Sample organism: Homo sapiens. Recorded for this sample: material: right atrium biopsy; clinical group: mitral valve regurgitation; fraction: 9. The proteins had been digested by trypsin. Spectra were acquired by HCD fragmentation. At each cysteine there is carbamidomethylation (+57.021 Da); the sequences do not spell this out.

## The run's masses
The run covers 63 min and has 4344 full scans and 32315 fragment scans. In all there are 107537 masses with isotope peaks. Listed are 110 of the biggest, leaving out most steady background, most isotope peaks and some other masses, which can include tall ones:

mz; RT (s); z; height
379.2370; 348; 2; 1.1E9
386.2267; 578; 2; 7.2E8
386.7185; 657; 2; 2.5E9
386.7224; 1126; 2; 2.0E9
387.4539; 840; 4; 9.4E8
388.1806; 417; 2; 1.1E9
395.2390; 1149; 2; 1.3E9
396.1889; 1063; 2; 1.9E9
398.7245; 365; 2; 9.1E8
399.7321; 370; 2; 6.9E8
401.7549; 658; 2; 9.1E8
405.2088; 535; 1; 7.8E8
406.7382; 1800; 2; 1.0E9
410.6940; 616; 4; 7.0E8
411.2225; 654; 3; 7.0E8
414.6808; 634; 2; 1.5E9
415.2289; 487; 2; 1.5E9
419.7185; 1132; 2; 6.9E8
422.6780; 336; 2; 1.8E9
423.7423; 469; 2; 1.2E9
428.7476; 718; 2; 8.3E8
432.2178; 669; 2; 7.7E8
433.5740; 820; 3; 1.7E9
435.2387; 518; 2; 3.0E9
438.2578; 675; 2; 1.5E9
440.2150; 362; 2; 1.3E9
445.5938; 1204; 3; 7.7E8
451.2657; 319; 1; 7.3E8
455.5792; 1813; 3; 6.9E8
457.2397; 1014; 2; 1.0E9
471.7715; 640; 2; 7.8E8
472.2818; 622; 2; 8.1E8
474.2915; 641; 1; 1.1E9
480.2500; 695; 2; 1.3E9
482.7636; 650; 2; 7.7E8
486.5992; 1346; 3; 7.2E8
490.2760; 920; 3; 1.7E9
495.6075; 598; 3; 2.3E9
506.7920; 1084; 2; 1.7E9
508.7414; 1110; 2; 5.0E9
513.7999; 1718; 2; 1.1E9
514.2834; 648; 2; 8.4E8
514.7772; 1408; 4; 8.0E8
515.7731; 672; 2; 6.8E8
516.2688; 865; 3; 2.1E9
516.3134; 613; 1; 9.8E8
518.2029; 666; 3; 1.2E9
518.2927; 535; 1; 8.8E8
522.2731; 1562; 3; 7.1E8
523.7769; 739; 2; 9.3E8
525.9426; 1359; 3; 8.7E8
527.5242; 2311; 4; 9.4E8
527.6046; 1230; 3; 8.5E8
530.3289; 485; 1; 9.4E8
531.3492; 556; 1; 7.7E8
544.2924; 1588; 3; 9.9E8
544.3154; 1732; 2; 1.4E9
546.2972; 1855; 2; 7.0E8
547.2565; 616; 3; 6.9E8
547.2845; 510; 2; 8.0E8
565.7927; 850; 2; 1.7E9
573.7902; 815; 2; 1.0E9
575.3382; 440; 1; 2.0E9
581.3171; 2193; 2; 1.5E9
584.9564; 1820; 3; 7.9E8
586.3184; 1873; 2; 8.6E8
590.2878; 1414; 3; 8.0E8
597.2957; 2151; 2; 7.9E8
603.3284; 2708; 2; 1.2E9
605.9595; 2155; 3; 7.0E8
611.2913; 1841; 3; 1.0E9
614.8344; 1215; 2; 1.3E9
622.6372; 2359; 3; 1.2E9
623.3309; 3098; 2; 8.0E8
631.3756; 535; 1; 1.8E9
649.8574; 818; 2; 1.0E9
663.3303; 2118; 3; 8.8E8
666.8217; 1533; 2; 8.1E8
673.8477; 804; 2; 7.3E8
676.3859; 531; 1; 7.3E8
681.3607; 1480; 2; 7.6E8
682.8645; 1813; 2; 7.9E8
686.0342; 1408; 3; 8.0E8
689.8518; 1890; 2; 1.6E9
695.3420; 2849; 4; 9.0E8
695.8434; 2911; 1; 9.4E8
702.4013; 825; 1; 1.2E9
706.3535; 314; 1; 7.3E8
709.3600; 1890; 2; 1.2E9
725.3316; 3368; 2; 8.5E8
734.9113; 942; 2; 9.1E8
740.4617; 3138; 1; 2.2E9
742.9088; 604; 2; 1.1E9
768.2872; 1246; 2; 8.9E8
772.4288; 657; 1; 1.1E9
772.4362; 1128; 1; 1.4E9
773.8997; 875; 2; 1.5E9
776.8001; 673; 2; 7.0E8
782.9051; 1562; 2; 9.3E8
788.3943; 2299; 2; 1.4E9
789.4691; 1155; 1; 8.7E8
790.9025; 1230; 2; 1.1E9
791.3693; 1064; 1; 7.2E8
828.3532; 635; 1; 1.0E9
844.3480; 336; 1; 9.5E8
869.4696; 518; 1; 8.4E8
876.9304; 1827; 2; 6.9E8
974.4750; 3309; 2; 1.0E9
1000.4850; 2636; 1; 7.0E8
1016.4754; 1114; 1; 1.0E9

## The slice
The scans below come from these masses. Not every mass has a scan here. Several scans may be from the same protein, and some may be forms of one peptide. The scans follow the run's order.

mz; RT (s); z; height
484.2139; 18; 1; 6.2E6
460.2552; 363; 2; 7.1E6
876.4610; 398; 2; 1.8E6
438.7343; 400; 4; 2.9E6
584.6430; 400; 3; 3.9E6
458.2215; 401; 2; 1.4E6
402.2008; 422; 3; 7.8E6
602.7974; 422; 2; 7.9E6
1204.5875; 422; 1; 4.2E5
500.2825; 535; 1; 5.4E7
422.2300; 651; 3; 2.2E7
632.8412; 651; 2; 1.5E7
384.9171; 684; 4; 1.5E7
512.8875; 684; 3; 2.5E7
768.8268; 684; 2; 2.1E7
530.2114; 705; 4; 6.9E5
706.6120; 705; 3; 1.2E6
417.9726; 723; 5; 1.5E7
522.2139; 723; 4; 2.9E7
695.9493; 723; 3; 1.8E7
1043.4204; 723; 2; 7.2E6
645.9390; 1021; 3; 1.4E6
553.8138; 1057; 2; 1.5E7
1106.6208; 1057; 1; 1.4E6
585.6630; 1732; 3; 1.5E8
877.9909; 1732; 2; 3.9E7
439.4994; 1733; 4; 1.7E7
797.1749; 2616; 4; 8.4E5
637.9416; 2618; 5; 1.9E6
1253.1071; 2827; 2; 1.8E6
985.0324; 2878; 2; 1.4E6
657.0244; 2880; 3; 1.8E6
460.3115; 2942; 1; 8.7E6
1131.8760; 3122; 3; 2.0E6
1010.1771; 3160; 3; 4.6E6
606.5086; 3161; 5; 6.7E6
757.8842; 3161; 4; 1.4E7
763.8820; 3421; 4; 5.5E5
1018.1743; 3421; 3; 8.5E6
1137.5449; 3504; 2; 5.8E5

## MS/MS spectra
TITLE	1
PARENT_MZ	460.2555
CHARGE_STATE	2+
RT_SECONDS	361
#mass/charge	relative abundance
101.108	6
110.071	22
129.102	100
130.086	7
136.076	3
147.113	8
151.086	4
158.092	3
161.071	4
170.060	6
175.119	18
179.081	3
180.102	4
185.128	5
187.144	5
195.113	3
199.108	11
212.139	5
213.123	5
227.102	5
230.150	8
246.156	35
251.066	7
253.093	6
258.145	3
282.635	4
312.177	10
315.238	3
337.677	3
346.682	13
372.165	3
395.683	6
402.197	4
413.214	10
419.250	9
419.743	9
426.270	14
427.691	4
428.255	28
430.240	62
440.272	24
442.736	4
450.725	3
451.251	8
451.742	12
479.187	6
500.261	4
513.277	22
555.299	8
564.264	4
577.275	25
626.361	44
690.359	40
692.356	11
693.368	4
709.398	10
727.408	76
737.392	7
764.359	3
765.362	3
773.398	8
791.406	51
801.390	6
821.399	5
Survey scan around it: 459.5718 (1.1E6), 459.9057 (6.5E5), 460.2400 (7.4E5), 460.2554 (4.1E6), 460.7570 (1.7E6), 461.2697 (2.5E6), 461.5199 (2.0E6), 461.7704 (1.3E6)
Assigned peaks:
175.119 → y1 +R
430.240 → y4 +PGT
577.275 → y5 +M[Oxidation]
690.359 → y6 +I
791.406 → y7 +T
230.150 → b2 +KT
158.092 → y1-17
413.214 → y4-17
513.277 → y5-64
626.361 → y6-64
727.408 → y7-64
773.398 → y7-18
212.139 → b2-18
213.123 → b2-17
426.270 → b4-64
101.108 → a1
315.238 → a3
428.255 → p-64^2+
451.251 → p-18^2+
451.742 → p-17^2+
First choice: KTIM[Oxidation]PGTR
Confidence: 99%

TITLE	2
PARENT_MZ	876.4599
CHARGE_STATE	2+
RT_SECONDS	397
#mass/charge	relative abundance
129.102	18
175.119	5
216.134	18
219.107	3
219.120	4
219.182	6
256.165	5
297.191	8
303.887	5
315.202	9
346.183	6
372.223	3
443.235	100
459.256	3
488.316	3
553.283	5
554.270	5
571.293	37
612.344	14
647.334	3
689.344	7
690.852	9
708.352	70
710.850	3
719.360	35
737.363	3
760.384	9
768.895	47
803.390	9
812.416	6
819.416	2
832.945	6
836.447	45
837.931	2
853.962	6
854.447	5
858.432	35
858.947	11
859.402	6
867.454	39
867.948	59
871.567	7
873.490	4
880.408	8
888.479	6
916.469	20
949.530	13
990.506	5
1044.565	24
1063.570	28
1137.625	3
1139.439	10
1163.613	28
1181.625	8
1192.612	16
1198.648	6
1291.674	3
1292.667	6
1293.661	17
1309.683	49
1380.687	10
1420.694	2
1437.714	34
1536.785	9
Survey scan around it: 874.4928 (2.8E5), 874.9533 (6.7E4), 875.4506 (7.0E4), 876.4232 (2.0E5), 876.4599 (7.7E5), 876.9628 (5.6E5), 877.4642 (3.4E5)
Assigned peaks:
175.119 → y1 +R
346.183 → y4 +GGG
443.235 → y5 +P
571.293 → y6 +Q
708.352 → y7 +H
836.447 → y8 +K
949.530 → y9 +I
1063.570 → y10 +N
1192.612 → y11 +E
1293.661 → y12 +T
647.334 → y12^2+
1380.687 → y13 +S
690.852 → y13^2+
1437.714 → y14 +G
719.360 → y14^2+
1536.785 → y15 +V
768.895 → y15^2+
832.945 → y16^2+ +K
216.134 → b2 +SK
315.202 → b3 +V
372.223 → b4 +G
459.256 → b5 +S
689.344 → b7 +TE
803.390 → b8 +N
916.469 → b9 +I
1044.565 → b10 +K
1181.625 → b11 +H
1309.683 → b12 +Q
554.270 → y6-17
819.416 → y8-17
1420.694 → y14-17
710.850 → y14-17^2+
760.384 → y15-17^2+
297.191 → b3-18
1163.613 → b11-18
1291.674 → b12-18
1292.667 → b12-17
888.479 → a9
867.454 → p-18^2+
867.948 → p-17^2+
First choice: SKVGSTENIKHQPGGGR
Confidence: 99%

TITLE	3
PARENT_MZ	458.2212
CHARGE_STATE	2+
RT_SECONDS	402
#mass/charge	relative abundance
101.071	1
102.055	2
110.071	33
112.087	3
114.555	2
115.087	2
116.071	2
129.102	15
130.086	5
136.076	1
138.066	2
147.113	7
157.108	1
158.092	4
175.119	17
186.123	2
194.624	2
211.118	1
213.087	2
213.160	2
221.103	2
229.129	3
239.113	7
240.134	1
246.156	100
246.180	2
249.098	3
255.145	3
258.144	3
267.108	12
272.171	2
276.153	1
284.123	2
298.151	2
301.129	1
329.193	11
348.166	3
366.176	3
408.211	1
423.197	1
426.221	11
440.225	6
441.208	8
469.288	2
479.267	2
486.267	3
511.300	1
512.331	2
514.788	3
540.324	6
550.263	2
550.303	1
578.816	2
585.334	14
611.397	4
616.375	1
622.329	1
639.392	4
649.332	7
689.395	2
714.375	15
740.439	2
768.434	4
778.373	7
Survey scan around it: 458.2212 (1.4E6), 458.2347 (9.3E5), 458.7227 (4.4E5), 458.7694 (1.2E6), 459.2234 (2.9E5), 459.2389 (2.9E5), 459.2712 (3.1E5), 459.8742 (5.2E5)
Assigned peaks:
175.119 → y1 +R
550.263 → y4 +IM[Oxidation]D
649.332 → y5 +V
778.373 → y6 +E
267.108 → b2 +HE
366.176 → b3 +V
240.134 → b4^2+ +I
157.108 → y1-18
158.092 → y1-17
486.267 → y4-64
585.334 → y5-64
714.375 → y6-64
249.098 → b2-18
348.166 → b3-18
239.113 → a2
426.221 → p-64^2+
102.055 → imm E
110.071 → imm H
112.087 → imm R-17
First choice: HEVIM[Oxidation]DR
Confidence: 99%

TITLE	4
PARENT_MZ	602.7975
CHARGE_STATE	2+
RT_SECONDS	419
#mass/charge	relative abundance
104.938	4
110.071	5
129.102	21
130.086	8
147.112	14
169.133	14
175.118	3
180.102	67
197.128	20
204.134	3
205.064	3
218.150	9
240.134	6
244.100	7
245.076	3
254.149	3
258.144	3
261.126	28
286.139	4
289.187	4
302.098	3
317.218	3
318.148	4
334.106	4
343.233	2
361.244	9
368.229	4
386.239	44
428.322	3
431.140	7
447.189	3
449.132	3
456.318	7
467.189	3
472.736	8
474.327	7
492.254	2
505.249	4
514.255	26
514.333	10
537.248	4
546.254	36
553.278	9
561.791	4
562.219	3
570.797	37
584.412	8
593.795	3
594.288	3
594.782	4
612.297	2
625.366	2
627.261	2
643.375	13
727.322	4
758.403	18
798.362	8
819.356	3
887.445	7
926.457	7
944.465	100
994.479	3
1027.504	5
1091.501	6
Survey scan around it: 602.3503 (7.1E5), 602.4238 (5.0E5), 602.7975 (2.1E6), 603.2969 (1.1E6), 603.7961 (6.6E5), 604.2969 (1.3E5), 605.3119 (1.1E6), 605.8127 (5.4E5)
Assigned peaks:
147.112 → y1 +K
218.150 → y2 +A
289.187 → y3 +A
386.239 → y4 +P
514.333 → y5 +K
643.375 → y6 +E
758.403 → y7 +D
887.445 → y8 +E
944.465 → y9 +G
472.736 → y9^2+
1091.501 → y10 +M[Oxidation]
546.254 → y10^2+
261.126 → b2 +LM[Oxidation]
318.148 → b3 +G
447.189 → b4 +E
562.219 → b5 +D
819.356 → b7 +EK
129.102 → y1-18
130.086 → y1-17
368.229 → y4-18
625.366 → y6-18
926.457 → y9-18
1027.504 → y10-64
514.255 → y10-64^2+
537.248 → y10-18^2+
197.128 → b2-64
254.149 → b3-64
627.261 → b6-64
994.479 → b10-64
570.797 → p-64^2+
593.795 → p-18^2+
594.288 → p-17^2+
205.064 → internal M[Oxidation]G
240.134 → internal PAA
245.076 → internal ED
258.144 → internal EK
302.098 → internal GED
334.106 → internal M[Oxidation]GE
431.140 → internal GEDE
449.132 → internal M[Oxidation]GED
First choice: LM[Oxidation]GEDEKPAAK
Confidence: 99%

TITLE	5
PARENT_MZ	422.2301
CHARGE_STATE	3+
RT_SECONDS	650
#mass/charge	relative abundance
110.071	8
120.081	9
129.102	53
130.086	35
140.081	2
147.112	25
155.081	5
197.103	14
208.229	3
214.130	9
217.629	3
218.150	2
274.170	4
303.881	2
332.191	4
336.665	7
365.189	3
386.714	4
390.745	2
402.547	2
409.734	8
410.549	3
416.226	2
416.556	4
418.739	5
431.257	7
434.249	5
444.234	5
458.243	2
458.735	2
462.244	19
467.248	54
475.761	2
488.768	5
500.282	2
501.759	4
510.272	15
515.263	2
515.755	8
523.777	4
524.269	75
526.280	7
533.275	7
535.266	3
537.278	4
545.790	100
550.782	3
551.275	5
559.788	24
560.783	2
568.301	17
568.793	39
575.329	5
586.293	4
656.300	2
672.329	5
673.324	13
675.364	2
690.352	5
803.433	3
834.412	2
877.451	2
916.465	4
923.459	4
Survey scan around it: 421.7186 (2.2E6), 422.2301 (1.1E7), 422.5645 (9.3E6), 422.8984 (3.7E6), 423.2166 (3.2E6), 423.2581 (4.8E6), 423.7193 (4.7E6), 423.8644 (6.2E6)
Assigned peaks:
147.112 → y1 +K
218.150 → y2 +A
332.191 → y3 +N
690.352 → y6 +SRD
803.433 → y7 +I
526.280 → y9^2+ +FT
214.130 → b2 +GR
462.244 → b4 +FT
575.329 → b5 +I
409.734 → b7^2+ +SR
467.248 → b8^2+ +D
524.269 → b9^2+ +N
559.788 → b10^2+ +A
129.102 → y1-18
130.086 → y1-17
586.293 → y5-17
673.324 → y6-17
197.103 → b2-17
444.234 → b4-18
916.465 → b8-17
458.243 → b8-18^2+
458.735 → b8-17^2+
515.263 → b9-18^2+
515.755 → b9-17^2+
550.782 → b10-18^2+
551.275 → b10-17^2+
434.249 → a4
416.226 → p-18^3+
416.556 → p-17^3+
120.081 → imm F
First choice: GRFTISRDNAK
Confidence: 99%

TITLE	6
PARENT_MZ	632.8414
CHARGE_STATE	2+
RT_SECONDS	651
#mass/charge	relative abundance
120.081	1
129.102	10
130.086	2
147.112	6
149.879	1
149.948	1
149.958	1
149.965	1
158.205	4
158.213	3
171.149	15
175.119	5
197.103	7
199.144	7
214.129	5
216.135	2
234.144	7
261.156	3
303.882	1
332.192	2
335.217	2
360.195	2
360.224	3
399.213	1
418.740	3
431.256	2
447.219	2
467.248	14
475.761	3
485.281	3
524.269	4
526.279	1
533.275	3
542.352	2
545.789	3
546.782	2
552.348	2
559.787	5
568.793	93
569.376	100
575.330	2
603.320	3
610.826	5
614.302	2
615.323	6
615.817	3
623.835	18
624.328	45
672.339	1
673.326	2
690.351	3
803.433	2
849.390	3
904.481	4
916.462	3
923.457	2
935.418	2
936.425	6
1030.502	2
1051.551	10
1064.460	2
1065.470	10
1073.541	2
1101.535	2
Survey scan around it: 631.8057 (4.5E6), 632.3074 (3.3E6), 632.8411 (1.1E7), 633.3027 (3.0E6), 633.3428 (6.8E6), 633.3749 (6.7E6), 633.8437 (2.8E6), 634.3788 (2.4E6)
Same neutral mass as scan 5, in a different charge state and at about the same time. The peaks in common include scan 5's b8^2+, b9^2+, b10^2+, y1, y3, y6, y7 and y9^2+.
Assigned peaks:
147.112 → y1 +K
332.192 → y3 +NA
447.219 → y4 +D
603.320 → y5 +R
690.351 → y6 +S
803.433 → y7 +I
904.481 → y8 +T
1051.551 → y9 +F
526.279 → y9^2+
214.129 → b2 +GR
575.330 → b5 +FTI
467.248 → b8^2+ +SRD
524.269 → b9^2+ +N
559.787 → b10^2+ +A
129.102 → y1-18
130.086 → y1-17
672.339 → y6-18
673.326 → y6-17
197.103 → b2-17
916.462 → b8-17
1030.502 → b9-17
1101.535 → b10-17
623.835 → p-18^2+
624.328 → p-17^2+
120.081 → imm F
First choice: GRFTISRDNAK
Confidence: 99%

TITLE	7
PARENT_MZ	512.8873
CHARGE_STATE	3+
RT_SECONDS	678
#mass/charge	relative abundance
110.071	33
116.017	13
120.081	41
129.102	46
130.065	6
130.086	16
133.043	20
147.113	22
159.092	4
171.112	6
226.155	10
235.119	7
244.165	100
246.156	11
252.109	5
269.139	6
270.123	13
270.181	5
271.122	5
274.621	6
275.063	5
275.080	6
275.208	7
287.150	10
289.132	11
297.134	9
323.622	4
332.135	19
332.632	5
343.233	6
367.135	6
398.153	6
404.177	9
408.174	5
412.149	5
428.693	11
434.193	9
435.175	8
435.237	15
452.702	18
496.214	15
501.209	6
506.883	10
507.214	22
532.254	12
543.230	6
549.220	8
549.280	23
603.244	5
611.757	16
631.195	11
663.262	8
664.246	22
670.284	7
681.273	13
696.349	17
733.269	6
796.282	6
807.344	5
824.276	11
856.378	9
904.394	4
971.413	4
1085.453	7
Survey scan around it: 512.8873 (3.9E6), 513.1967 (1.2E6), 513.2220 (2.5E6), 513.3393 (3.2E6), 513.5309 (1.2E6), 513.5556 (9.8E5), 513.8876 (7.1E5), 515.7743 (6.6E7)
Assigned peaks:
147.113 → y1 +K
275.208 → y2 +K
435.237 → y3 +C
549.280 → y4 +N
696.349 → y5 +F
856.378 → y6 +C
428.693 → y6^2+
971.413 → y7 +D
1085.453 → y8 +N
543.230 → y8^2+
611.757 → y9^2+ +H
408.174 → y9^3+
681.273 → b5
129.102 → y1-18
130.086 → y1-17
532.254 → y4-17
603.244 → y9-17^2+
297.134 → b2-18
434.193 → b3-18
435.175 → b3-17
549.220 → b4-17
274.621 → b4-18^2+
663.262 → b5-18
664.246 → b5-17
332.135 → b5-18^2+
824.276 → b6-17
412.149 → b6-18^2+
287.150 → a2
506.883 → p-18^3+
507.214 → p-17^3+
252.109 → internal HN
275.080 → internal NC
289.132 → internal CK
367.135 → internal HND
110.071 → imm H
120.081 → imm F
133.043 → imm C(cam)
159.092 → imm W
First choice: QWHNDCFNCKK
Confidence: 99%

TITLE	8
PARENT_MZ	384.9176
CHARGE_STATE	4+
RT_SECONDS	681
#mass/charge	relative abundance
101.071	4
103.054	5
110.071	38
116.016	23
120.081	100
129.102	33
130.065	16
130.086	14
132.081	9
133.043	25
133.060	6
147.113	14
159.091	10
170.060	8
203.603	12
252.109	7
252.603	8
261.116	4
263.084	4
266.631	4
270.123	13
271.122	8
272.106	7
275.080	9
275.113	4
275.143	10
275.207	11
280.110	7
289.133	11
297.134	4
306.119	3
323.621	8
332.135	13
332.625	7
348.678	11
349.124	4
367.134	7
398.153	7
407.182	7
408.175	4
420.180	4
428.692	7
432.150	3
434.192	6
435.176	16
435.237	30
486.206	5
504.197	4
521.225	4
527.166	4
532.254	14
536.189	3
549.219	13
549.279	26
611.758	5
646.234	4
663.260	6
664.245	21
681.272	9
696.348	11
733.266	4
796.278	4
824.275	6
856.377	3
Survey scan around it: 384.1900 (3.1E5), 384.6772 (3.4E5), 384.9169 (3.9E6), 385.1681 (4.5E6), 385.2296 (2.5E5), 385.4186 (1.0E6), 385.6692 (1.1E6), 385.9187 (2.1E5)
Same neutral mass as scan 7, in a different charge state and at about the same time. Shared peaks include that scan's y2, y3, y4, y5, y6, y6^2+, y9^2+ and y9^3+.
Assigned peaks:
147.113 → y1 +K
275.207 → y2 +K
435.237 → y3 +C
549.279 → y4 +N
275.143 → y4^2+
696.348 → y5 +F
348.678 → y5^2+
856.377 → y6 +C
428.692 → y6^2+
486.206 → y7^2+ +D
611.758 → y9^2+ +HN
408.175 → y9^3+
681.272 → b5
129.102 → y1-18
130.086 → y1-17
532.254 → y4-17
266.631 → y4-17^2+
420.180 → y6-17^2+
297.134 → b2-18
434.192 → b3-18
435.176 → b3-17
549.219 → b4-17
275.113 → b4-17^2+
663.260 → b5-18
664.245 → b5-17
332.135 → b5-18^2+
332.625 → b5-17^2+
824.275 → b6-17
101.071 → a1
252.109 → internal HN
275.080 → internal NC
289.133 → internal CK
367.134 → internal HND
527.166 → internal HNDC
110.071 → imm H
120.081 → imm F
133.043 → imm C(cam)
159.091 → imm W
First choice: QWHNDCFNCKK
Confidence: 99%

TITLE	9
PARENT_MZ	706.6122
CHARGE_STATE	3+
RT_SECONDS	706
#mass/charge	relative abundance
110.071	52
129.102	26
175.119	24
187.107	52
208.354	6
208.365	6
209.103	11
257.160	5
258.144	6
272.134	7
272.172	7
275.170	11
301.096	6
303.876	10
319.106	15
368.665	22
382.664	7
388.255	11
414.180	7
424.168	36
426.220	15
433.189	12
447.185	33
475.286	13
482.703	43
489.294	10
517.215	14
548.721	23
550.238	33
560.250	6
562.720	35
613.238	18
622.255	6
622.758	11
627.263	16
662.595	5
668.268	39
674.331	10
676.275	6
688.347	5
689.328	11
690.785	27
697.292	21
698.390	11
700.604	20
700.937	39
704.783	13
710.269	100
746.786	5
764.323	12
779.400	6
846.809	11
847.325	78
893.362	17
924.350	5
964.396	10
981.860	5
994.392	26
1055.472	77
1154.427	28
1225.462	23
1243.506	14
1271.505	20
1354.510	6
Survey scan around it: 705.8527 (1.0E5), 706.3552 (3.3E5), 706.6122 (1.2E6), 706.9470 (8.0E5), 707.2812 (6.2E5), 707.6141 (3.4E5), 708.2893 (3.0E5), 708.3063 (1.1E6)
Assigned peaks:
175.119 → y1 +R
550.238 → y4 +SQC
710.269 → y5 +C
847.325 → y6 +H
424.168 → y6^2+
994.392 → y7 +F
1154.427 → y8 +C
1225.462 → y9 +A
613.238 → y9^2+
1354.510 → y10 +E
668.268 → y14^3+
272.134 → b2 +DR
627.263 → b4 +HW[Dioxidation]
764.323 → b5 +H
382.664 → b5^2+
893.362 → b6 +E
447.185 → b6^2+
964.396 → b7 +A
482.703 → b7^2+
562.720 → b8^2+ +C
1271.505 → b9 +F
704.783 → b10^2+ +H
846.809 → y12-17^2+
1243.506 → a9
700.604 → p-18^3+
700.937 → p-17^3+
110.071 → imm H
First choice: DRHW[Dioxidation]HEACFHCSQCR
Confidence: 85%

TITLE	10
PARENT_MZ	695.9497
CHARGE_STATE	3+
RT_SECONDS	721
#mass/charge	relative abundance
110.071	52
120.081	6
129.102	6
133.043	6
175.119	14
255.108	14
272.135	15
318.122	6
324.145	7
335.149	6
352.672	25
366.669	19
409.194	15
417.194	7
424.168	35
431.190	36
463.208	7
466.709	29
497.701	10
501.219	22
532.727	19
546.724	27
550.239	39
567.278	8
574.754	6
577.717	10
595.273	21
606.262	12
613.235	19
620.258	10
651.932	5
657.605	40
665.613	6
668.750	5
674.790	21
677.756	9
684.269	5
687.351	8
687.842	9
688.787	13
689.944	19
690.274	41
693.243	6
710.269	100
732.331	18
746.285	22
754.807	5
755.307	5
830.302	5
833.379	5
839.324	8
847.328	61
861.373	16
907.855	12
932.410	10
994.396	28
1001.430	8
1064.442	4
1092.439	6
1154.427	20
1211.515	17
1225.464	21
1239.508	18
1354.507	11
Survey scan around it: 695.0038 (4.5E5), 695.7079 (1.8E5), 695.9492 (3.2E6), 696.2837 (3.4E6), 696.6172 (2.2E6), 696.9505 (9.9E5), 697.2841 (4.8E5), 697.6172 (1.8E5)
Relative to scan 9, this peptide measures about 31.99 Da lighter. Recurring here: that scan's y5, y6, y6^2+, y7, y8, y9, y9^2+ and y10. Moved by the same mass, divided by the ion's charge: scan 9's b4 to 595.273, b5 to 732.331, b5^2+ to 366.669, b6 to 861.373, b6^2+ to 431.190.
Assigned peaks:
175.119 → y1 +R
335.149 → y2 +C
463.208 → y3 +Q
550.239 → y4 +S
710.269 → y5 +C
847.328 → y6 +H
424.168 → y6^2+
994.396 → y7 +F
497.701 → y7^2+
1154.427 → y8 +C
577.717 → y8^2+
1225.464 → y9 +A
613.235 → y9^2+
1354.507 → y10 +E
677.756 → y10^2+
746.285 → y11^2+ +H
839.324 → y12^2+ +W
907.855 → y13^2+ +H
657.605 → y14^3+ +R
272.135 → b2 +DR
409.194 → b3 +H
595.273 → b4 +W
732.331 → b5 +H
366.669 → b5^2+
861.373 → b6 +E
431.190 → b6^2+
932.410 → b7 +A
466.709 → b7^2+
1092.439 → b8 +C
546.724 → b8^2+
1239.508 → b9 +F
620.258 → b9^2+
688.787 → b10^2+ +H
318.122 → y2-17
693.243 → y5-17
830.302 → y6-17
668.750 → y10-18^2+
255.108 → b2-17
567.278 → a4
833.379 → a6
1064.442 → a8
1211.515 → a9
689.944 → p-18^3+
690.274 → p-17^3+
324.145 → internal HW
110.071 → imm H
120.081 → imm F
133.043 → imm C(cam)
First choice: DRHWHEACFHCSQCR
Confidence: 99%

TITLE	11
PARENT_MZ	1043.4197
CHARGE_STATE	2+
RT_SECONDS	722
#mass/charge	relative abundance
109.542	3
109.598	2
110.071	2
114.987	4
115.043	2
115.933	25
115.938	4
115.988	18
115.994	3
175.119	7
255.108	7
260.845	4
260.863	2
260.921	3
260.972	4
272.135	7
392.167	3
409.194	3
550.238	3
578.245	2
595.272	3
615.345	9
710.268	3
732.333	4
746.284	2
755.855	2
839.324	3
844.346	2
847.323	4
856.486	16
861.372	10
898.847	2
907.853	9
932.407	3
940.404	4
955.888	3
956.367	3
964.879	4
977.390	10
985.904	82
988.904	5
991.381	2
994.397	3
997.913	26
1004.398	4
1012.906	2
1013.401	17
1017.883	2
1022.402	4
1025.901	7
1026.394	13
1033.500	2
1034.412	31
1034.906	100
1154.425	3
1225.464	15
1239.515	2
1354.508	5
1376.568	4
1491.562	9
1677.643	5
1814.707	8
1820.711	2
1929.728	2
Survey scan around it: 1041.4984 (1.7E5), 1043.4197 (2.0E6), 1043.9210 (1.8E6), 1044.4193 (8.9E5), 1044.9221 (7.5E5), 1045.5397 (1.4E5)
The same neutral mass as scan 10, in a different charge state and at about the same time. Shared peaks include that scan's y6, y7, y8, y9, y10, y11^2+, y12^2+ and y13^2+.
Assigned peaks:
175.119 → y1 +R
550.238 → y4 +SQC
710.268 → y5 +C
847.323 → y6 +H
994.397 → y7 +F
1154.425 → y8 +C
1225.464 → y9 +A
1354.508 → y10 +E
1491.562 → y11 +H
746.284 → y11^2+
1677.643 → y12 +W
839.324 → y12^2+
1814.707 → y13 +H
907.853 → y13^2+
985.904 → y14^2+ +R
272.135 → b2 +DR
409.194 → b3 +H
595.272 → b4 +W
732.333 → b5 +H
861.372 → b6 +E
932.407 → b7 +A
1239.515 → b9 +CF
1376.568 → b10 +H
956.367 → b14^2+
898.847 → y13-18^2+
255.108 → b2-17
392.167 → b3-17
578.245 → b4-17
844.346 → b6-17
1034.412 → p-18^2+
1034.906 → p-17^2+
110.071 → imm H
First choice: DRHWHEACFHCSQCR
Confidence: 99%

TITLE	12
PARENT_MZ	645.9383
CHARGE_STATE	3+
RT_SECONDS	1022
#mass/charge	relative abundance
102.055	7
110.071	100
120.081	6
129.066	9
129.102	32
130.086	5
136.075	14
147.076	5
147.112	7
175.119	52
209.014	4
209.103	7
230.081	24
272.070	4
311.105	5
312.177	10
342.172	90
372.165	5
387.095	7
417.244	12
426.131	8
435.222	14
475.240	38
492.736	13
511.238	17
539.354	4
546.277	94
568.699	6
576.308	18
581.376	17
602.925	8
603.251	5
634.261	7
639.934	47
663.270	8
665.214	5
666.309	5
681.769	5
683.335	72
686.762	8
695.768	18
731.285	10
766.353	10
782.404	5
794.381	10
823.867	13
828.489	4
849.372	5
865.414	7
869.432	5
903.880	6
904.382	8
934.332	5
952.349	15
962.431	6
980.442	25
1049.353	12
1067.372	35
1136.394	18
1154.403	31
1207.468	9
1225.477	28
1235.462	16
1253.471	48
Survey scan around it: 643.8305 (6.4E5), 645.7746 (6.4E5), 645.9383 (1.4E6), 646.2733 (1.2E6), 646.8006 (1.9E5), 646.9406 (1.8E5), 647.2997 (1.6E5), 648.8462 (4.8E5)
Assigned peaks:
175.119 → y1 +R
312.177 → y2 +H
475.240 → y3 +Y
546.277 → y4 +A
683.335 → y5 +H
342.172 → y5^2+
782.404 → y6 +V
869.432 → y7 +S
435.222 → y7^2+
492.736 → y8^2+ +D
766.353 → y12^2+
511.238 → y12^3+
823.867 → y13^2+ +D
903.880 → y14^2+ +C
602.925 → y14^3+
952.349 → b7
1067.372 → b8 +D
1154.403 → b9 +S
1253.471 → b10 +V
695.768 → b11^2+ +H
731.285 → b12^2+ +A
666.309 → y5-17
272.070 → b2-18
387.095 → b3-18
934.332 → b7-18
1049.353 → b8-18
1136.394 → b9-18
568.699 → b9-18^2+
1235.462 → b10-18
686.762 → b11-18^2+
102.055 → a1
1225.477 → a10
639.934 → p-18^3+
209.103 → internal HA
372.165 → internal HAY
110.071 → imm H
120.081 → imm F
136.075 → imm Y
904.382 → y14^2+ isotope
First choice: ECDFREDDSVHAYHR
Confidence: 99%

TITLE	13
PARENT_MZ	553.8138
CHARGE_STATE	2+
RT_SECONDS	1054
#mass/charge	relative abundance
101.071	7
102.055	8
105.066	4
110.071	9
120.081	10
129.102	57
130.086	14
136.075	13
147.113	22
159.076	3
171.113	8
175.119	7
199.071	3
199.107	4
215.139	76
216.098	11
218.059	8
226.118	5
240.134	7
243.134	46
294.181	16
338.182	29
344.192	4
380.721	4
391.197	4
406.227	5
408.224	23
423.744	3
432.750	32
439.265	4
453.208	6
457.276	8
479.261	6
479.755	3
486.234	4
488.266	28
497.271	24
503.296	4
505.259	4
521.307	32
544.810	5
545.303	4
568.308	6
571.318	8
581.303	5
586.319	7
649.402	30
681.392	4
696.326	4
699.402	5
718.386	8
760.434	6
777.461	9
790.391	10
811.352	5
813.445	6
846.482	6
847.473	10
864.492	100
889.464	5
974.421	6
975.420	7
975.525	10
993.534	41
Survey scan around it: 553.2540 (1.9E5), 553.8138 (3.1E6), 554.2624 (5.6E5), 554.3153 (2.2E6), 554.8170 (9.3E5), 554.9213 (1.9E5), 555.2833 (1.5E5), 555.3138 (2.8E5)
Assigned peaks:
147.113 → y1 +K
294.181 → y2 +F
408.224 → y3 +N
521.307 → y4 +L
649.402 → y5 +K
777.461 → y6 +Q
864.492 → y7 +S
432.750 → y7^2+
993.534 → y8 +E
497.271 → y8^2+
243.134 → b2 +IE
586.319 → b5 +SQK
699.402 → b6 +L
813.445 → b7 +N
129.102 → y1-18
130.086 → y1-17
391.197 → y3-17
503.296 → y4-18
760.434 → y6-17
380.721 → y6-17^2+
846.482 → y7-18
847.473 → y7-17
423.744 → y7-18^2+
975.525 → y8-18
488.266 → y8-18^2+
568.308 → b5-18
681.392 → b6-18
215.139 → a2
544.810 → p-18^2+
545.303 → p-17^2+
216.098 → internal SQ
344.192 → internal SQK
457.276 → internal SQKL
101.071 → imm Q
102.055 → imm E
120.081 → imm F
First choice: IESQKLNFK
Confidence: 99%

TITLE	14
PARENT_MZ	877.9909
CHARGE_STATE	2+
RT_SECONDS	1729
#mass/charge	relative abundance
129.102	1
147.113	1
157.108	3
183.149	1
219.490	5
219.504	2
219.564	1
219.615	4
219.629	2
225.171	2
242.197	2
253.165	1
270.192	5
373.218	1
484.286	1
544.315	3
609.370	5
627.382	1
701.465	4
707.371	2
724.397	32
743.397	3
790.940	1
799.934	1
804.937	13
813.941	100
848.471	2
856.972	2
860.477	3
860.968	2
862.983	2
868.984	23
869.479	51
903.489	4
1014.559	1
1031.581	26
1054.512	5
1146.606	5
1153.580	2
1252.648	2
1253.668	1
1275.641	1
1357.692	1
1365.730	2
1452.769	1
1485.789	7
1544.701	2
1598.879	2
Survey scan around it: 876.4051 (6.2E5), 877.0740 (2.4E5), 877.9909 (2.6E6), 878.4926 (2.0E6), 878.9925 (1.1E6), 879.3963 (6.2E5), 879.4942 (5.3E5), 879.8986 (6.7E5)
Assigned peaks:
147.113 → y1 +K
701.465 → y6
1031.581 → y10
1146.606 → y11 +D
1275.641 → y12 +E
1485.789 → y14 +PI
743.397 → y14^2+
1598.879 → y15 +I
799.934 → y15^2+
270.192 → b2 +RI
609.370 → b5 +PIE
724.397 → b6 +D
1054.512 → b10
1153.580 → b11 +V
1252.648 → b12 +V
1365.730 → b13 +L
1452.769 → b14 +S
804.937 → b15^2+ +R
129.102 → y1-18
373.218 → y3-17
1014.559 → y10-17
790.940 → y15-18^2+
253.165 → b2-17
707.371 → b6-17
242.197 → a2
868.984 → p-18^2+
869.479 → p-17^2+
First choice: RIPIEDGSGEVVLSRK
Confidence: 99%

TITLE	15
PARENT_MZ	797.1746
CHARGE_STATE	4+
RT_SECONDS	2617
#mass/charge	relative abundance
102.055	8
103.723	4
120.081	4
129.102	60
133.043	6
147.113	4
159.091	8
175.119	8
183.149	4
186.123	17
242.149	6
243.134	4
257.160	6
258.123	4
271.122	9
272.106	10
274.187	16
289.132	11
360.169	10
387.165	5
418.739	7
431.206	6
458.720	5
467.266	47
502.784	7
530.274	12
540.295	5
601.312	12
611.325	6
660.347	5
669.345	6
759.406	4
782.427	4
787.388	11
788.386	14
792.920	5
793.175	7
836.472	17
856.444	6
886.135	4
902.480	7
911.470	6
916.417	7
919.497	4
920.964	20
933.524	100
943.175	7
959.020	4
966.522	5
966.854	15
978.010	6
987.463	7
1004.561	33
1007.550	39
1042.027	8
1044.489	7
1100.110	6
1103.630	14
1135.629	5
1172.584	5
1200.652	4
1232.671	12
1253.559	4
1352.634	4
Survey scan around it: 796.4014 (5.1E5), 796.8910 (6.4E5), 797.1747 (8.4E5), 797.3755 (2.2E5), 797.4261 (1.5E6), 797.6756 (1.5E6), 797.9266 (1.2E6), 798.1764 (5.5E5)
Assigned peaks:
175.119 → y1 +R
274.187 → y2 +V
611.325 → y5 +AHE
836.472 → y7 +PK
418.739 → y7^2+
933.524 → y8 +P
467.266 → y8^2+
1004.561 → y9 +A
502.784 → y9^2+
1103.630 → y10 +V
1232.671 → y11 +E
902.480 → y16^2+
959.020 → y17^2+ +L
1007.550 → y18^2+ +P
1100.110 → y20^2+ +GK
1135.629 → y21^2+ +A
886.135 → y24^3+ +AWE
966.522 → y27^3+ +AAV
289.132 → b2 +CK
360.169 → b3 +A
431.206 → b4 +A
530.274 → b5 +V
601.312 → b6 +A
787.388 → b7 +W
458.720 → b8^2+ +E
987.463 → b9 +A
1044.489 → b10 +G
1172.584 → b11 +K
856.444 → b16^2+
920.964 → b17^2+ +E
1042.027 → b19^2+ +IE
257.160 → y2-17
271.122 → b2-18
272.106 → b2-17
133.043 → a1
792.920 → p-17^4+
186.123 → internal GK
242.149 → internal AAV
243.134 → internal IE
258.123 → internal AW
387.165 → internal AWE
660.347 → internal PPKAHE
669.345 → internal PLSIEE
102.055 → imm E
159.091 → imm W
793.175 → p-17^4+ isotope
966.854 → y27^3+ isotope
First choice: CKAAVAWEAGKPLSIEEIEVAPPKAHEVR
Confidence: 98%

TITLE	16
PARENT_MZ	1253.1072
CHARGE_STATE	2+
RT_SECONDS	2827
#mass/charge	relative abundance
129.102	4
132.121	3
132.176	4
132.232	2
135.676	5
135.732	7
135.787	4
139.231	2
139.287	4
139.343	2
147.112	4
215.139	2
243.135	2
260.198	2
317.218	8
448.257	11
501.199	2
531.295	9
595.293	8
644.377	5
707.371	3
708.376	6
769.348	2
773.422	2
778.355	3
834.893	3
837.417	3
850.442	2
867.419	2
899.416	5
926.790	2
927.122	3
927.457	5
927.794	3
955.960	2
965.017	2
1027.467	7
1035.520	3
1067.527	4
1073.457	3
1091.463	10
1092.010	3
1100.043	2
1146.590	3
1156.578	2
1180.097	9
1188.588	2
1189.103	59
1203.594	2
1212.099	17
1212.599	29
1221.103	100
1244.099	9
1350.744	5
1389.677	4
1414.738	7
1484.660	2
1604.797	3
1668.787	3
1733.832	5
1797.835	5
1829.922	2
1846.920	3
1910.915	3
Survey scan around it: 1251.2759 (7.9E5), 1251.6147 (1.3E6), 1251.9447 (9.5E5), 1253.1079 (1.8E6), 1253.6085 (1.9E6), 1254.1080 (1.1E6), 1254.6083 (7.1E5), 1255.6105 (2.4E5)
Assigned peaks:
147.112 → y1 +K
260.198 → y2 +L
317.218 → y3 +G
448.257 → y4 +M
595.293 → y5 +M[Oxidation]
708.376 → y6 +I
837.417 → y7 +E
1414.738 → y13
850.442 → y15^2+ +ER
1067.527 → y19^2+
1188.588 → y21^2+ +IE
243.135 → b2 +EI
1091.463 → b9
1484.660 → b13
778.355 → b14^2+ +A
1668.787 → b15 +L
834.893 → b15^2+
1797.835 → b16 +E
899.416 → b16^2+
1910.915 → b17 +I
955.960 → b17^2+
129.102 → y1-18
531.295 → y5-64
644.377 → y6-64
773.422 → y7-64
1350.744 → y13-64
1035.520 → y19-64^2+
1156.578 → y21-64^2+
501.199 → b4-18
1027.467 → b9-64
1073.457 → b9-18
769.348 → b14-18^2+
1604.797 → b15-64
1733.832 → b16-64
1846.920 → b17-64
215.139 → a2
1221.103 → p-64^2+
1244.099 → p-18^2+
First choice: EIEM[Oxidation]ASEERPPAQALEIM[Oxidation]MGLK
Confidence: 95%

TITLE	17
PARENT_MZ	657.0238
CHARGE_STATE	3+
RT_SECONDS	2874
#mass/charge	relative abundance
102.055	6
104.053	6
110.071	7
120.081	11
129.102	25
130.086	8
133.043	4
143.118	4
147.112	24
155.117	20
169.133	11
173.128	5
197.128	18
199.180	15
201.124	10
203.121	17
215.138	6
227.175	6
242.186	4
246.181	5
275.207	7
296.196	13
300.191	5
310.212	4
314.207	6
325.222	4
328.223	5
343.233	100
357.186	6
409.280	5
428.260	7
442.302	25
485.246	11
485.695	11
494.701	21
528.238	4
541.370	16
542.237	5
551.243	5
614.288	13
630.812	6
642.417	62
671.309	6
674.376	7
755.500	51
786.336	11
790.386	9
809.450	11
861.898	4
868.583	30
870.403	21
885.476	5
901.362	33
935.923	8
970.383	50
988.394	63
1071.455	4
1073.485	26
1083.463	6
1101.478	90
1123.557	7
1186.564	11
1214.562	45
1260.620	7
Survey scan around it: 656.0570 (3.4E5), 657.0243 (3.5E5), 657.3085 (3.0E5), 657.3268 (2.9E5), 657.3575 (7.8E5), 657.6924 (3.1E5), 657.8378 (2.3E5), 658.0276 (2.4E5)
Assigned peaks:
147.112 → y1 +K
246.181 → y2 +V
343.233 → y3 +P
442.302 → y4 +V
541.370 → y5 +V
642.417 → y6 +T
755.500 → y7 +I
868.583 → y8 +L
357.186 → b3 +RAE
485.246 → b4 +Q
614.288 → b5 +E
671.309 → b6 +G
786.336 → b7 +D
901.362 → b8 +D
988.394 → b9 +S
494.701 → b9^2+
1101.478 → b10 +L
551.243 → b10^2+
1214.562 → b11 +L
129.102 → y1-18
130.086 → y1-17
325.222 → y3-18
970.383 → b9-18
485.695 → b9-18^2+
1083.463 → b10-18
542.237 → b10-18^2+
1073.485 → a10
1186.564 → a11
169.133 → internal VP-28
173.128 → internal SL-28
197.128 → internal VP
199.180 → internal LL-28
201.124 → internal SL
215.138 → internal IT
227.175 → internal LL
296.196 → internal VVP
300.191 → internal TVV
310.212 → internal LIT-18
314.207 → internal SLL
328.223 → internal LIT
102.055 → imm E
First choice: RAEQEGDDSLLITVVPVK
Confidence: 99%

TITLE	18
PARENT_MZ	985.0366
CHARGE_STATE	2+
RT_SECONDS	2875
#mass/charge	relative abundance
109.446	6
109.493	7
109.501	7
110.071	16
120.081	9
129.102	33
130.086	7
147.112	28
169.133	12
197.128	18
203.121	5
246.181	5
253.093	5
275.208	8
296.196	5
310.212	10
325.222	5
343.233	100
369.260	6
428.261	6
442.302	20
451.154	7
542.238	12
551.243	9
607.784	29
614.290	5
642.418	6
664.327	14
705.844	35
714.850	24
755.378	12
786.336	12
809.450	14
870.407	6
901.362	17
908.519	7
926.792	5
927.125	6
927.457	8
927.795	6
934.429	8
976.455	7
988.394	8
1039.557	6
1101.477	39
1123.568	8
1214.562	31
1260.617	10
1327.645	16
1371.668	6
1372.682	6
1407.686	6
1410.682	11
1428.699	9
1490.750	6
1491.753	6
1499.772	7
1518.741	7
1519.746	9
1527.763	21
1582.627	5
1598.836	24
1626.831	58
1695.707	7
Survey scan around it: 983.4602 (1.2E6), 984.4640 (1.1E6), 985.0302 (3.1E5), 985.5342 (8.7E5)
Same neutral mass as scan 17, at another charge and at about the same time. Shared peaks include scan 17's b10, b10^2+, b11, y1, y2, y3, y4 and y6.
Assigned peaks:
147.112 → y1 +K
246.181 → y2 +V
343.233 → y3 +P
442.302 → y4 +V
642.418 → y6 +TV
614.290 → b5
786.336 → b7 +GD
901.362 → b8 +D
988.394 → b9 +S
1101.477 → b10 +L
551.243 → b10^2+
1214.562 → b11 +L
607.784 → b11^2+
1327.645 → b12 +I
664.327 → b12^2+
1428.699 → b13 +T
714.850 → b13^2+
1527.763 → b14 +V
1626.831 → b15 +V
129.102 → y1-18
130.086 → y1-17
325.222 → y3-18
542.238 → b10-18^2+
1410.682 → b13-18
705.844 → b13-18^2+
755.378 → b14-18^2+
1499.772 → a14
1598.836 → a15
169.133 → internal VP-28
197.128 → internal VP
296.196 → internal VVP
First choice: RAEQEGDDSLLITVVPVK
Confidence: 99%

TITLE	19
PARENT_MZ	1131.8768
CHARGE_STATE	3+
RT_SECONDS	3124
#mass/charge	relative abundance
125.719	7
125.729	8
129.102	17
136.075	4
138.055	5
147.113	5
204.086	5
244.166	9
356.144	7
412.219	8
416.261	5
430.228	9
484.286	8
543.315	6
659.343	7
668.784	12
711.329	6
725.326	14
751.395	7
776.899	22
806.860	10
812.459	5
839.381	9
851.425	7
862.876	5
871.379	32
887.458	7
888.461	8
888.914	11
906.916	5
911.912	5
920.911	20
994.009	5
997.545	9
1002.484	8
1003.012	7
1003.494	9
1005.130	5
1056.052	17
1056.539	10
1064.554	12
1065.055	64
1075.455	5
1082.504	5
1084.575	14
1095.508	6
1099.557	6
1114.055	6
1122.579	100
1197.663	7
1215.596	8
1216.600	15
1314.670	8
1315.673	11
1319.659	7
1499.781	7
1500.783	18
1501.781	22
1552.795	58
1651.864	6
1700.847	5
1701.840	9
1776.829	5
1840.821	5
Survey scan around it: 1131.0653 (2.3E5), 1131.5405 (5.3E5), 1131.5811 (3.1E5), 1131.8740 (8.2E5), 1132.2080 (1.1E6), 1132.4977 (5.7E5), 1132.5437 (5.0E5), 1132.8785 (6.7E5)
Assigned peaks: -
First choice: no confident match

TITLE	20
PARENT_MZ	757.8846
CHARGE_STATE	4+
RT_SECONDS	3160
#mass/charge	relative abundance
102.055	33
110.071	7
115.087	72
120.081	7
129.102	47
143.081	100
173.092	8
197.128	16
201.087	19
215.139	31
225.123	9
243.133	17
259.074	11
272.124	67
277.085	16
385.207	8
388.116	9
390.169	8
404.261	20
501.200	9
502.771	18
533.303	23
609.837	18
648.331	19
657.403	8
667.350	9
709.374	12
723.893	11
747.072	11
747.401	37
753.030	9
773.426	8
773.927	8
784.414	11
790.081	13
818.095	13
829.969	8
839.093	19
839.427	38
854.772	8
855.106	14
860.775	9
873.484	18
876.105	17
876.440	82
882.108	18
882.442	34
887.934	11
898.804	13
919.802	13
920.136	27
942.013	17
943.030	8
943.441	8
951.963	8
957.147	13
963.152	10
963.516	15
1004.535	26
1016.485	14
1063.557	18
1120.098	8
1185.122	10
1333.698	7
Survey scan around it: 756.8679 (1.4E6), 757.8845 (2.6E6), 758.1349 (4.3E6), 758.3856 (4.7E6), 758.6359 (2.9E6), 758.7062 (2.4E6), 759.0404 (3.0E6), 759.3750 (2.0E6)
Assigned peaks:
404.261 → y3 +TRK
533.303 → y4 +E
648.331 → y5 +D
747.401 → y6 +V
876.440 → y7 +E
1004.535 → y8 +K
502.771 → y8^2+
609.837 → y10^2+ +TL
1333.698 → y11 +D
667.350 → y11^2+
723.893 → y12^2+ +I
773.426 → y13^2+ +V
829.969 → y14^2+ +L
873.484 → y15^2+ +S
942.013 → y16^2+ +H
1063.557 → y18^2+ +NE
709.374 → y18^3+
1120.098 → y19^2+ +L
747.072 → y19^3+
790.081 → y20^3+ +E
839.093 → y21^3+ +M[Oxidation]
882.108 → y22^3+ +E
919.802 → y23^3+ +L
143.081 → b2 +AA
272.124 → b3 +E
385.207 → b4 +L
129.102 → y1-18
115.087 → a2
173.092 → internal AE-28
197.128 → internal TL-18
201.087 → internal AE
215.139 → internal TL
225.123 → internal EL-18
243.133 → internal EL
259.074 → internal EM[Oxidation]-18
277.085 → internal EM[Oxidation]
390.169 → internal LEM[Oxidation]
102.055 → imm E
110.071 → imm H
773.927 → y13^2+ isotope
839.427 → y21^3+ isotope
882.442 → y22^3+ isotope
920.136 → y23^3+ isotope
First choice: AAELEM[Oxidation]ELNEHSLVIDTLKEVDETRK
Confidence: 99%

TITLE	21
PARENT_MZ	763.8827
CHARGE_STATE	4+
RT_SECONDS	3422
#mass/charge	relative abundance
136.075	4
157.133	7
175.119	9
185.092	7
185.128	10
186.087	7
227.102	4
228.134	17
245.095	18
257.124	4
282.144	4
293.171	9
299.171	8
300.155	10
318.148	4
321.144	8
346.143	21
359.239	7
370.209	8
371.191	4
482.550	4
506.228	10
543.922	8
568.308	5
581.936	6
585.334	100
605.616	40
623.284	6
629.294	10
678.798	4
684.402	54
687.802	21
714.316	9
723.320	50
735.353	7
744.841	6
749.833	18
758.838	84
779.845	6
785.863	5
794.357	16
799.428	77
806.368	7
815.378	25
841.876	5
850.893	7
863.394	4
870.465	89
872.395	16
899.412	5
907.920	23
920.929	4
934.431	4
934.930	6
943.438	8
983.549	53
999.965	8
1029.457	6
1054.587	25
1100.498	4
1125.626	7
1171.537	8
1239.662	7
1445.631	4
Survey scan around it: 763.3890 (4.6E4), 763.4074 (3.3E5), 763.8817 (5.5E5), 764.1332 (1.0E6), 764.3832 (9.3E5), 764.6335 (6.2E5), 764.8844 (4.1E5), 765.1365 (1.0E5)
Assigned peaks:
175.119 → y1 +R
359.239 → y3 +LA
585.334 → y5 +PE
293.171 → y5^2+
684.402 → y6 +V
799.428 → y7 +D
870.465 → y8 +A
983.549 → y9 +L
1054.587 → y10 +A
1125.626 → y11 +A
1239.662 → y12 +N
185.092 → b2 +[Acetyl]-AA
282.144 → b3 +P
779.845 → b14^2+
999.965 → b19^2+
568.308 → y5-17
841.876 → b16-18^2+
157.133 → internal AL-28
185.128 → internal AL
186.087 → internal NA
227.102 → internal PE
228.134 → internal LN
245.095 → internal PM[Oxidation]
257.124 → internal NAA
299.171 → internal ALN
300.155 → internal LAD
346.143 → internal PM[Oxidation]T
370.209 → internal AALN
371.191 → internal ALAD
136.075 → imm Y
First choice: [Acetyl]-AAPM[Oxidation]TPAARPEDYEAALNAALADVPELAR
Confidence: 99%

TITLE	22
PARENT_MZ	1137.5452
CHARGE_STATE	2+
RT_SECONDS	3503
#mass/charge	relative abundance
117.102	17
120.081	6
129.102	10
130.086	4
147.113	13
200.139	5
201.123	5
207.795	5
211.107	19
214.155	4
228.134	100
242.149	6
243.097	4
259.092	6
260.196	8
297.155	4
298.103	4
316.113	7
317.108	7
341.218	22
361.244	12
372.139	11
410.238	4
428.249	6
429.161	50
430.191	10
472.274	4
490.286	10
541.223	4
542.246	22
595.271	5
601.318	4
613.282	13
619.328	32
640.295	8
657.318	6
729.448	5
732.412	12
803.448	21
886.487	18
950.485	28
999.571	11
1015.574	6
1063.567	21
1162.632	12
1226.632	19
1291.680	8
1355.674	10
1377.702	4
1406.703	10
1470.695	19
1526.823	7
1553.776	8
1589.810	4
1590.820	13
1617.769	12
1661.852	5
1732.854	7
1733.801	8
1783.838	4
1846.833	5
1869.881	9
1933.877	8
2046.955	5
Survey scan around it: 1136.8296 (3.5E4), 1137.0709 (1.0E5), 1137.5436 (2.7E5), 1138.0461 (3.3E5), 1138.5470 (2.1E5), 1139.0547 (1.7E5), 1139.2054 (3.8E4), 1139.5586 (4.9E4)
Assigned peaks:
147.113 → y1 +K
260.196 → y2 +I
361.244 → y3 +T
490.286 → y4 +Q[Deamidated]
619.328 → y5 +E
732.412 → y6 +I
803.448 → y7 +A
950.485 → y8 +M[Oxidation]
1063.567 → y9 +I
1226.632 → y10 +Y
1355.674 → y11 +E
1470.695 → y12 +D
1617.769 → y13 +F
1846.833 → y15 +ND
1933.877 → y16 +S
2046.955 → y17 +L
228.134 → b2 +VQ
341.218 → b3 +L
428.249 → b4 +S
657.318 → b6 +ND
129.102 → y1-18
130.086 → y1-17
472.274 → y4-18
601.318 → y5-18
886.487 → y8-64
999.571 → y9-64
1162.632 → y10-64
1291.680 → y11-64
1406.703 → y12-64
1553.776 → y13-64
1869.881 → y16-64
211.107 → b2-17
410.238 → b4-18
640.295 → b6-17
200.139 → a2
201.123 → internal LS
214.155 → internal QL-28
242.149 → internal QL
259.092 → internal EQ[Deamidated]
317.108 → internal SND
430.191 → internal LSND
120.081 → imm F
First choice: VQLSNDFDEYIM[Oxidation]AIEQ[Deamidated]TIK
Confidence: 99%

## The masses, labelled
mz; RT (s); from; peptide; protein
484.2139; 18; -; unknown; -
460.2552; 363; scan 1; KTIM[Oxidation]PGTR; FHL2
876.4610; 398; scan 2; SKVGSTENIKHQPGGGR; MAP4
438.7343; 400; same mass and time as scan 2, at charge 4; SKVGSTENIKHQPGGGR; MAP4
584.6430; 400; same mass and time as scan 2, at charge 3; SKVGSTENIKHQPGGGR; MAP4
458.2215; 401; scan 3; HEVIM[Oxidation]DR; TRIM63
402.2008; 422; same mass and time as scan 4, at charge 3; LM[Oxidation]GEDEKPAAK; PFDN2
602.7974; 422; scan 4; LM[Oxidation]GEDEKPAAK; PFDN2
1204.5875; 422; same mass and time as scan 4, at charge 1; LM[Oxidation]GEDEKPAAK; PFDN2
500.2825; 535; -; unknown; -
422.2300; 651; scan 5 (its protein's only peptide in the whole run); GRFTISRDNAK; IGHV3-74 (or a close relative) (rests on one peptide)
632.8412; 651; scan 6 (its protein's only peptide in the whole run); GRFTISRDNAK; IGHV3-74 (or a close relative) (rests on one peptide)
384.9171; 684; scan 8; QWHNDCFNCKK; FHL2
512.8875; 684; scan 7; QWHNDCFNCKK; FHL2
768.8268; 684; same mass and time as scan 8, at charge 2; QWHNDCFNCKK; FHL2
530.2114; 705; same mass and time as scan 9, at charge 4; DRHW[Dioxidation]HEACFHCSQCR; FHL2
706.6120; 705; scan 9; DRHW[Dioxidation]HEACFHCSQCR; FHL2
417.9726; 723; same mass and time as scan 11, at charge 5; DRHWHEACFHCSQCR; FHL2
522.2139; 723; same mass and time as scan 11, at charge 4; DRHWHEACFHCSQCR; FHL2
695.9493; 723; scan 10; DRHWHEACFHCSQCR; FHL2
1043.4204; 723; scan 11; DRHWHEACFHCSQCR; FHL2
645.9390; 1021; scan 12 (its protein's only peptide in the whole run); ECDFREDDSVHAYHR; ENDOG (rests on one peptide)
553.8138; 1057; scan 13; IESQKLNFK; MAP4
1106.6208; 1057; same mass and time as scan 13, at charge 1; IESQKLNFK; MAP4
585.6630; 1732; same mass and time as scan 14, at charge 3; RIPIEDGSGEVVLSRK; C3
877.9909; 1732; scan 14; RIPIEDGSGEVVLSRK; C3
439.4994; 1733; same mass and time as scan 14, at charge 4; RIPIEDGSGEVVLSRK; C3
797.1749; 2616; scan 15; CKAAVAWEAGKPLSIEEIEVAPPKAHEVR; ADH5
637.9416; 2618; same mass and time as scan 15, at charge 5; CKAAVAWEAGKPLSIEEIEVAPPKAHEVR; ADH5
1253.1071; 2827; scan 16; EIEM[Oxidation]ASEERPPAQALEIM[Oxidation]MGLK; MAP4
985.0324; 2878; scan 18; RAEQEGDDSLLITVVPVK; a variant or close relative of NEXN
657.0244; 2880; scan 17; RAEQEGDDSLLITVVPVK; a variant or close relative of NEXN
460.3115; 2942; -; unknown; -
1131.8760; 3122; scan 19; unknown; -
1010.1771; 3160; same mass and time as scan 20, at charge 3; AAELEM[Oxidation]ELNEHSLVIDTLKEVDETRK; PFDN2
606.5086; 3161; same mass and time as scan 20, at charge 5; AAELEM[Oxidation]ELNEHSLVIDTLKEVDETRK; PFDN2
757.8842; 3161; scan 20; AAELEM[Oxidation]ELNEHSLVIDTLKEVDETRK; PFDN2
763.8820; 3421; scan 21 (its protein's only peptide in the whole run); [Acetyl]-AAPM[Oxidation]TPAARPEDYEAALNAALADVPELAR; GBE1 (rests on one peptide)
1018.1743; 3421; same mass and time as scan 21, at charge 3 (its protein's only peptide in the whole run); [Acetyl]-AAPM[Oxidation]TPAARPEDYEAALNAALADVPELAR; GBE1 (rests on one peptide)
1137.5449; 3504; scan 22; VQLSNDFDEYIM[Oxidation]AIEQ[Deamidated]TIK; C3

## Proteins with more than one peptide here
- Scans 1, 7, 8, 9, 10 and 11: 3 peptides of Four and a half LIM domains protein 2 (FHL2, Q14192). These scans cover residues 58-72, 106-113 and 243-253 of its 279 residues.
- Scans 2, 13 and 16: 3 peptides of Microtubule-associated protein 4 (MAP4, P27816). These scans cover residues 225-246, 937-953 and 1056-1064 of its 1152 residues.
- Scans 4 and 20: 2 peptides of Prefoldin subunit 2 (PFDN2, Q9UHV9). These scans cover residues 44-69 and 126-136 of its 154 residues.
- Scans 14 and 22: 2 peptides of Complement C3 (C3, P01024). These scans cover residues 290-305 and 1552-1570 of its 1663 residues.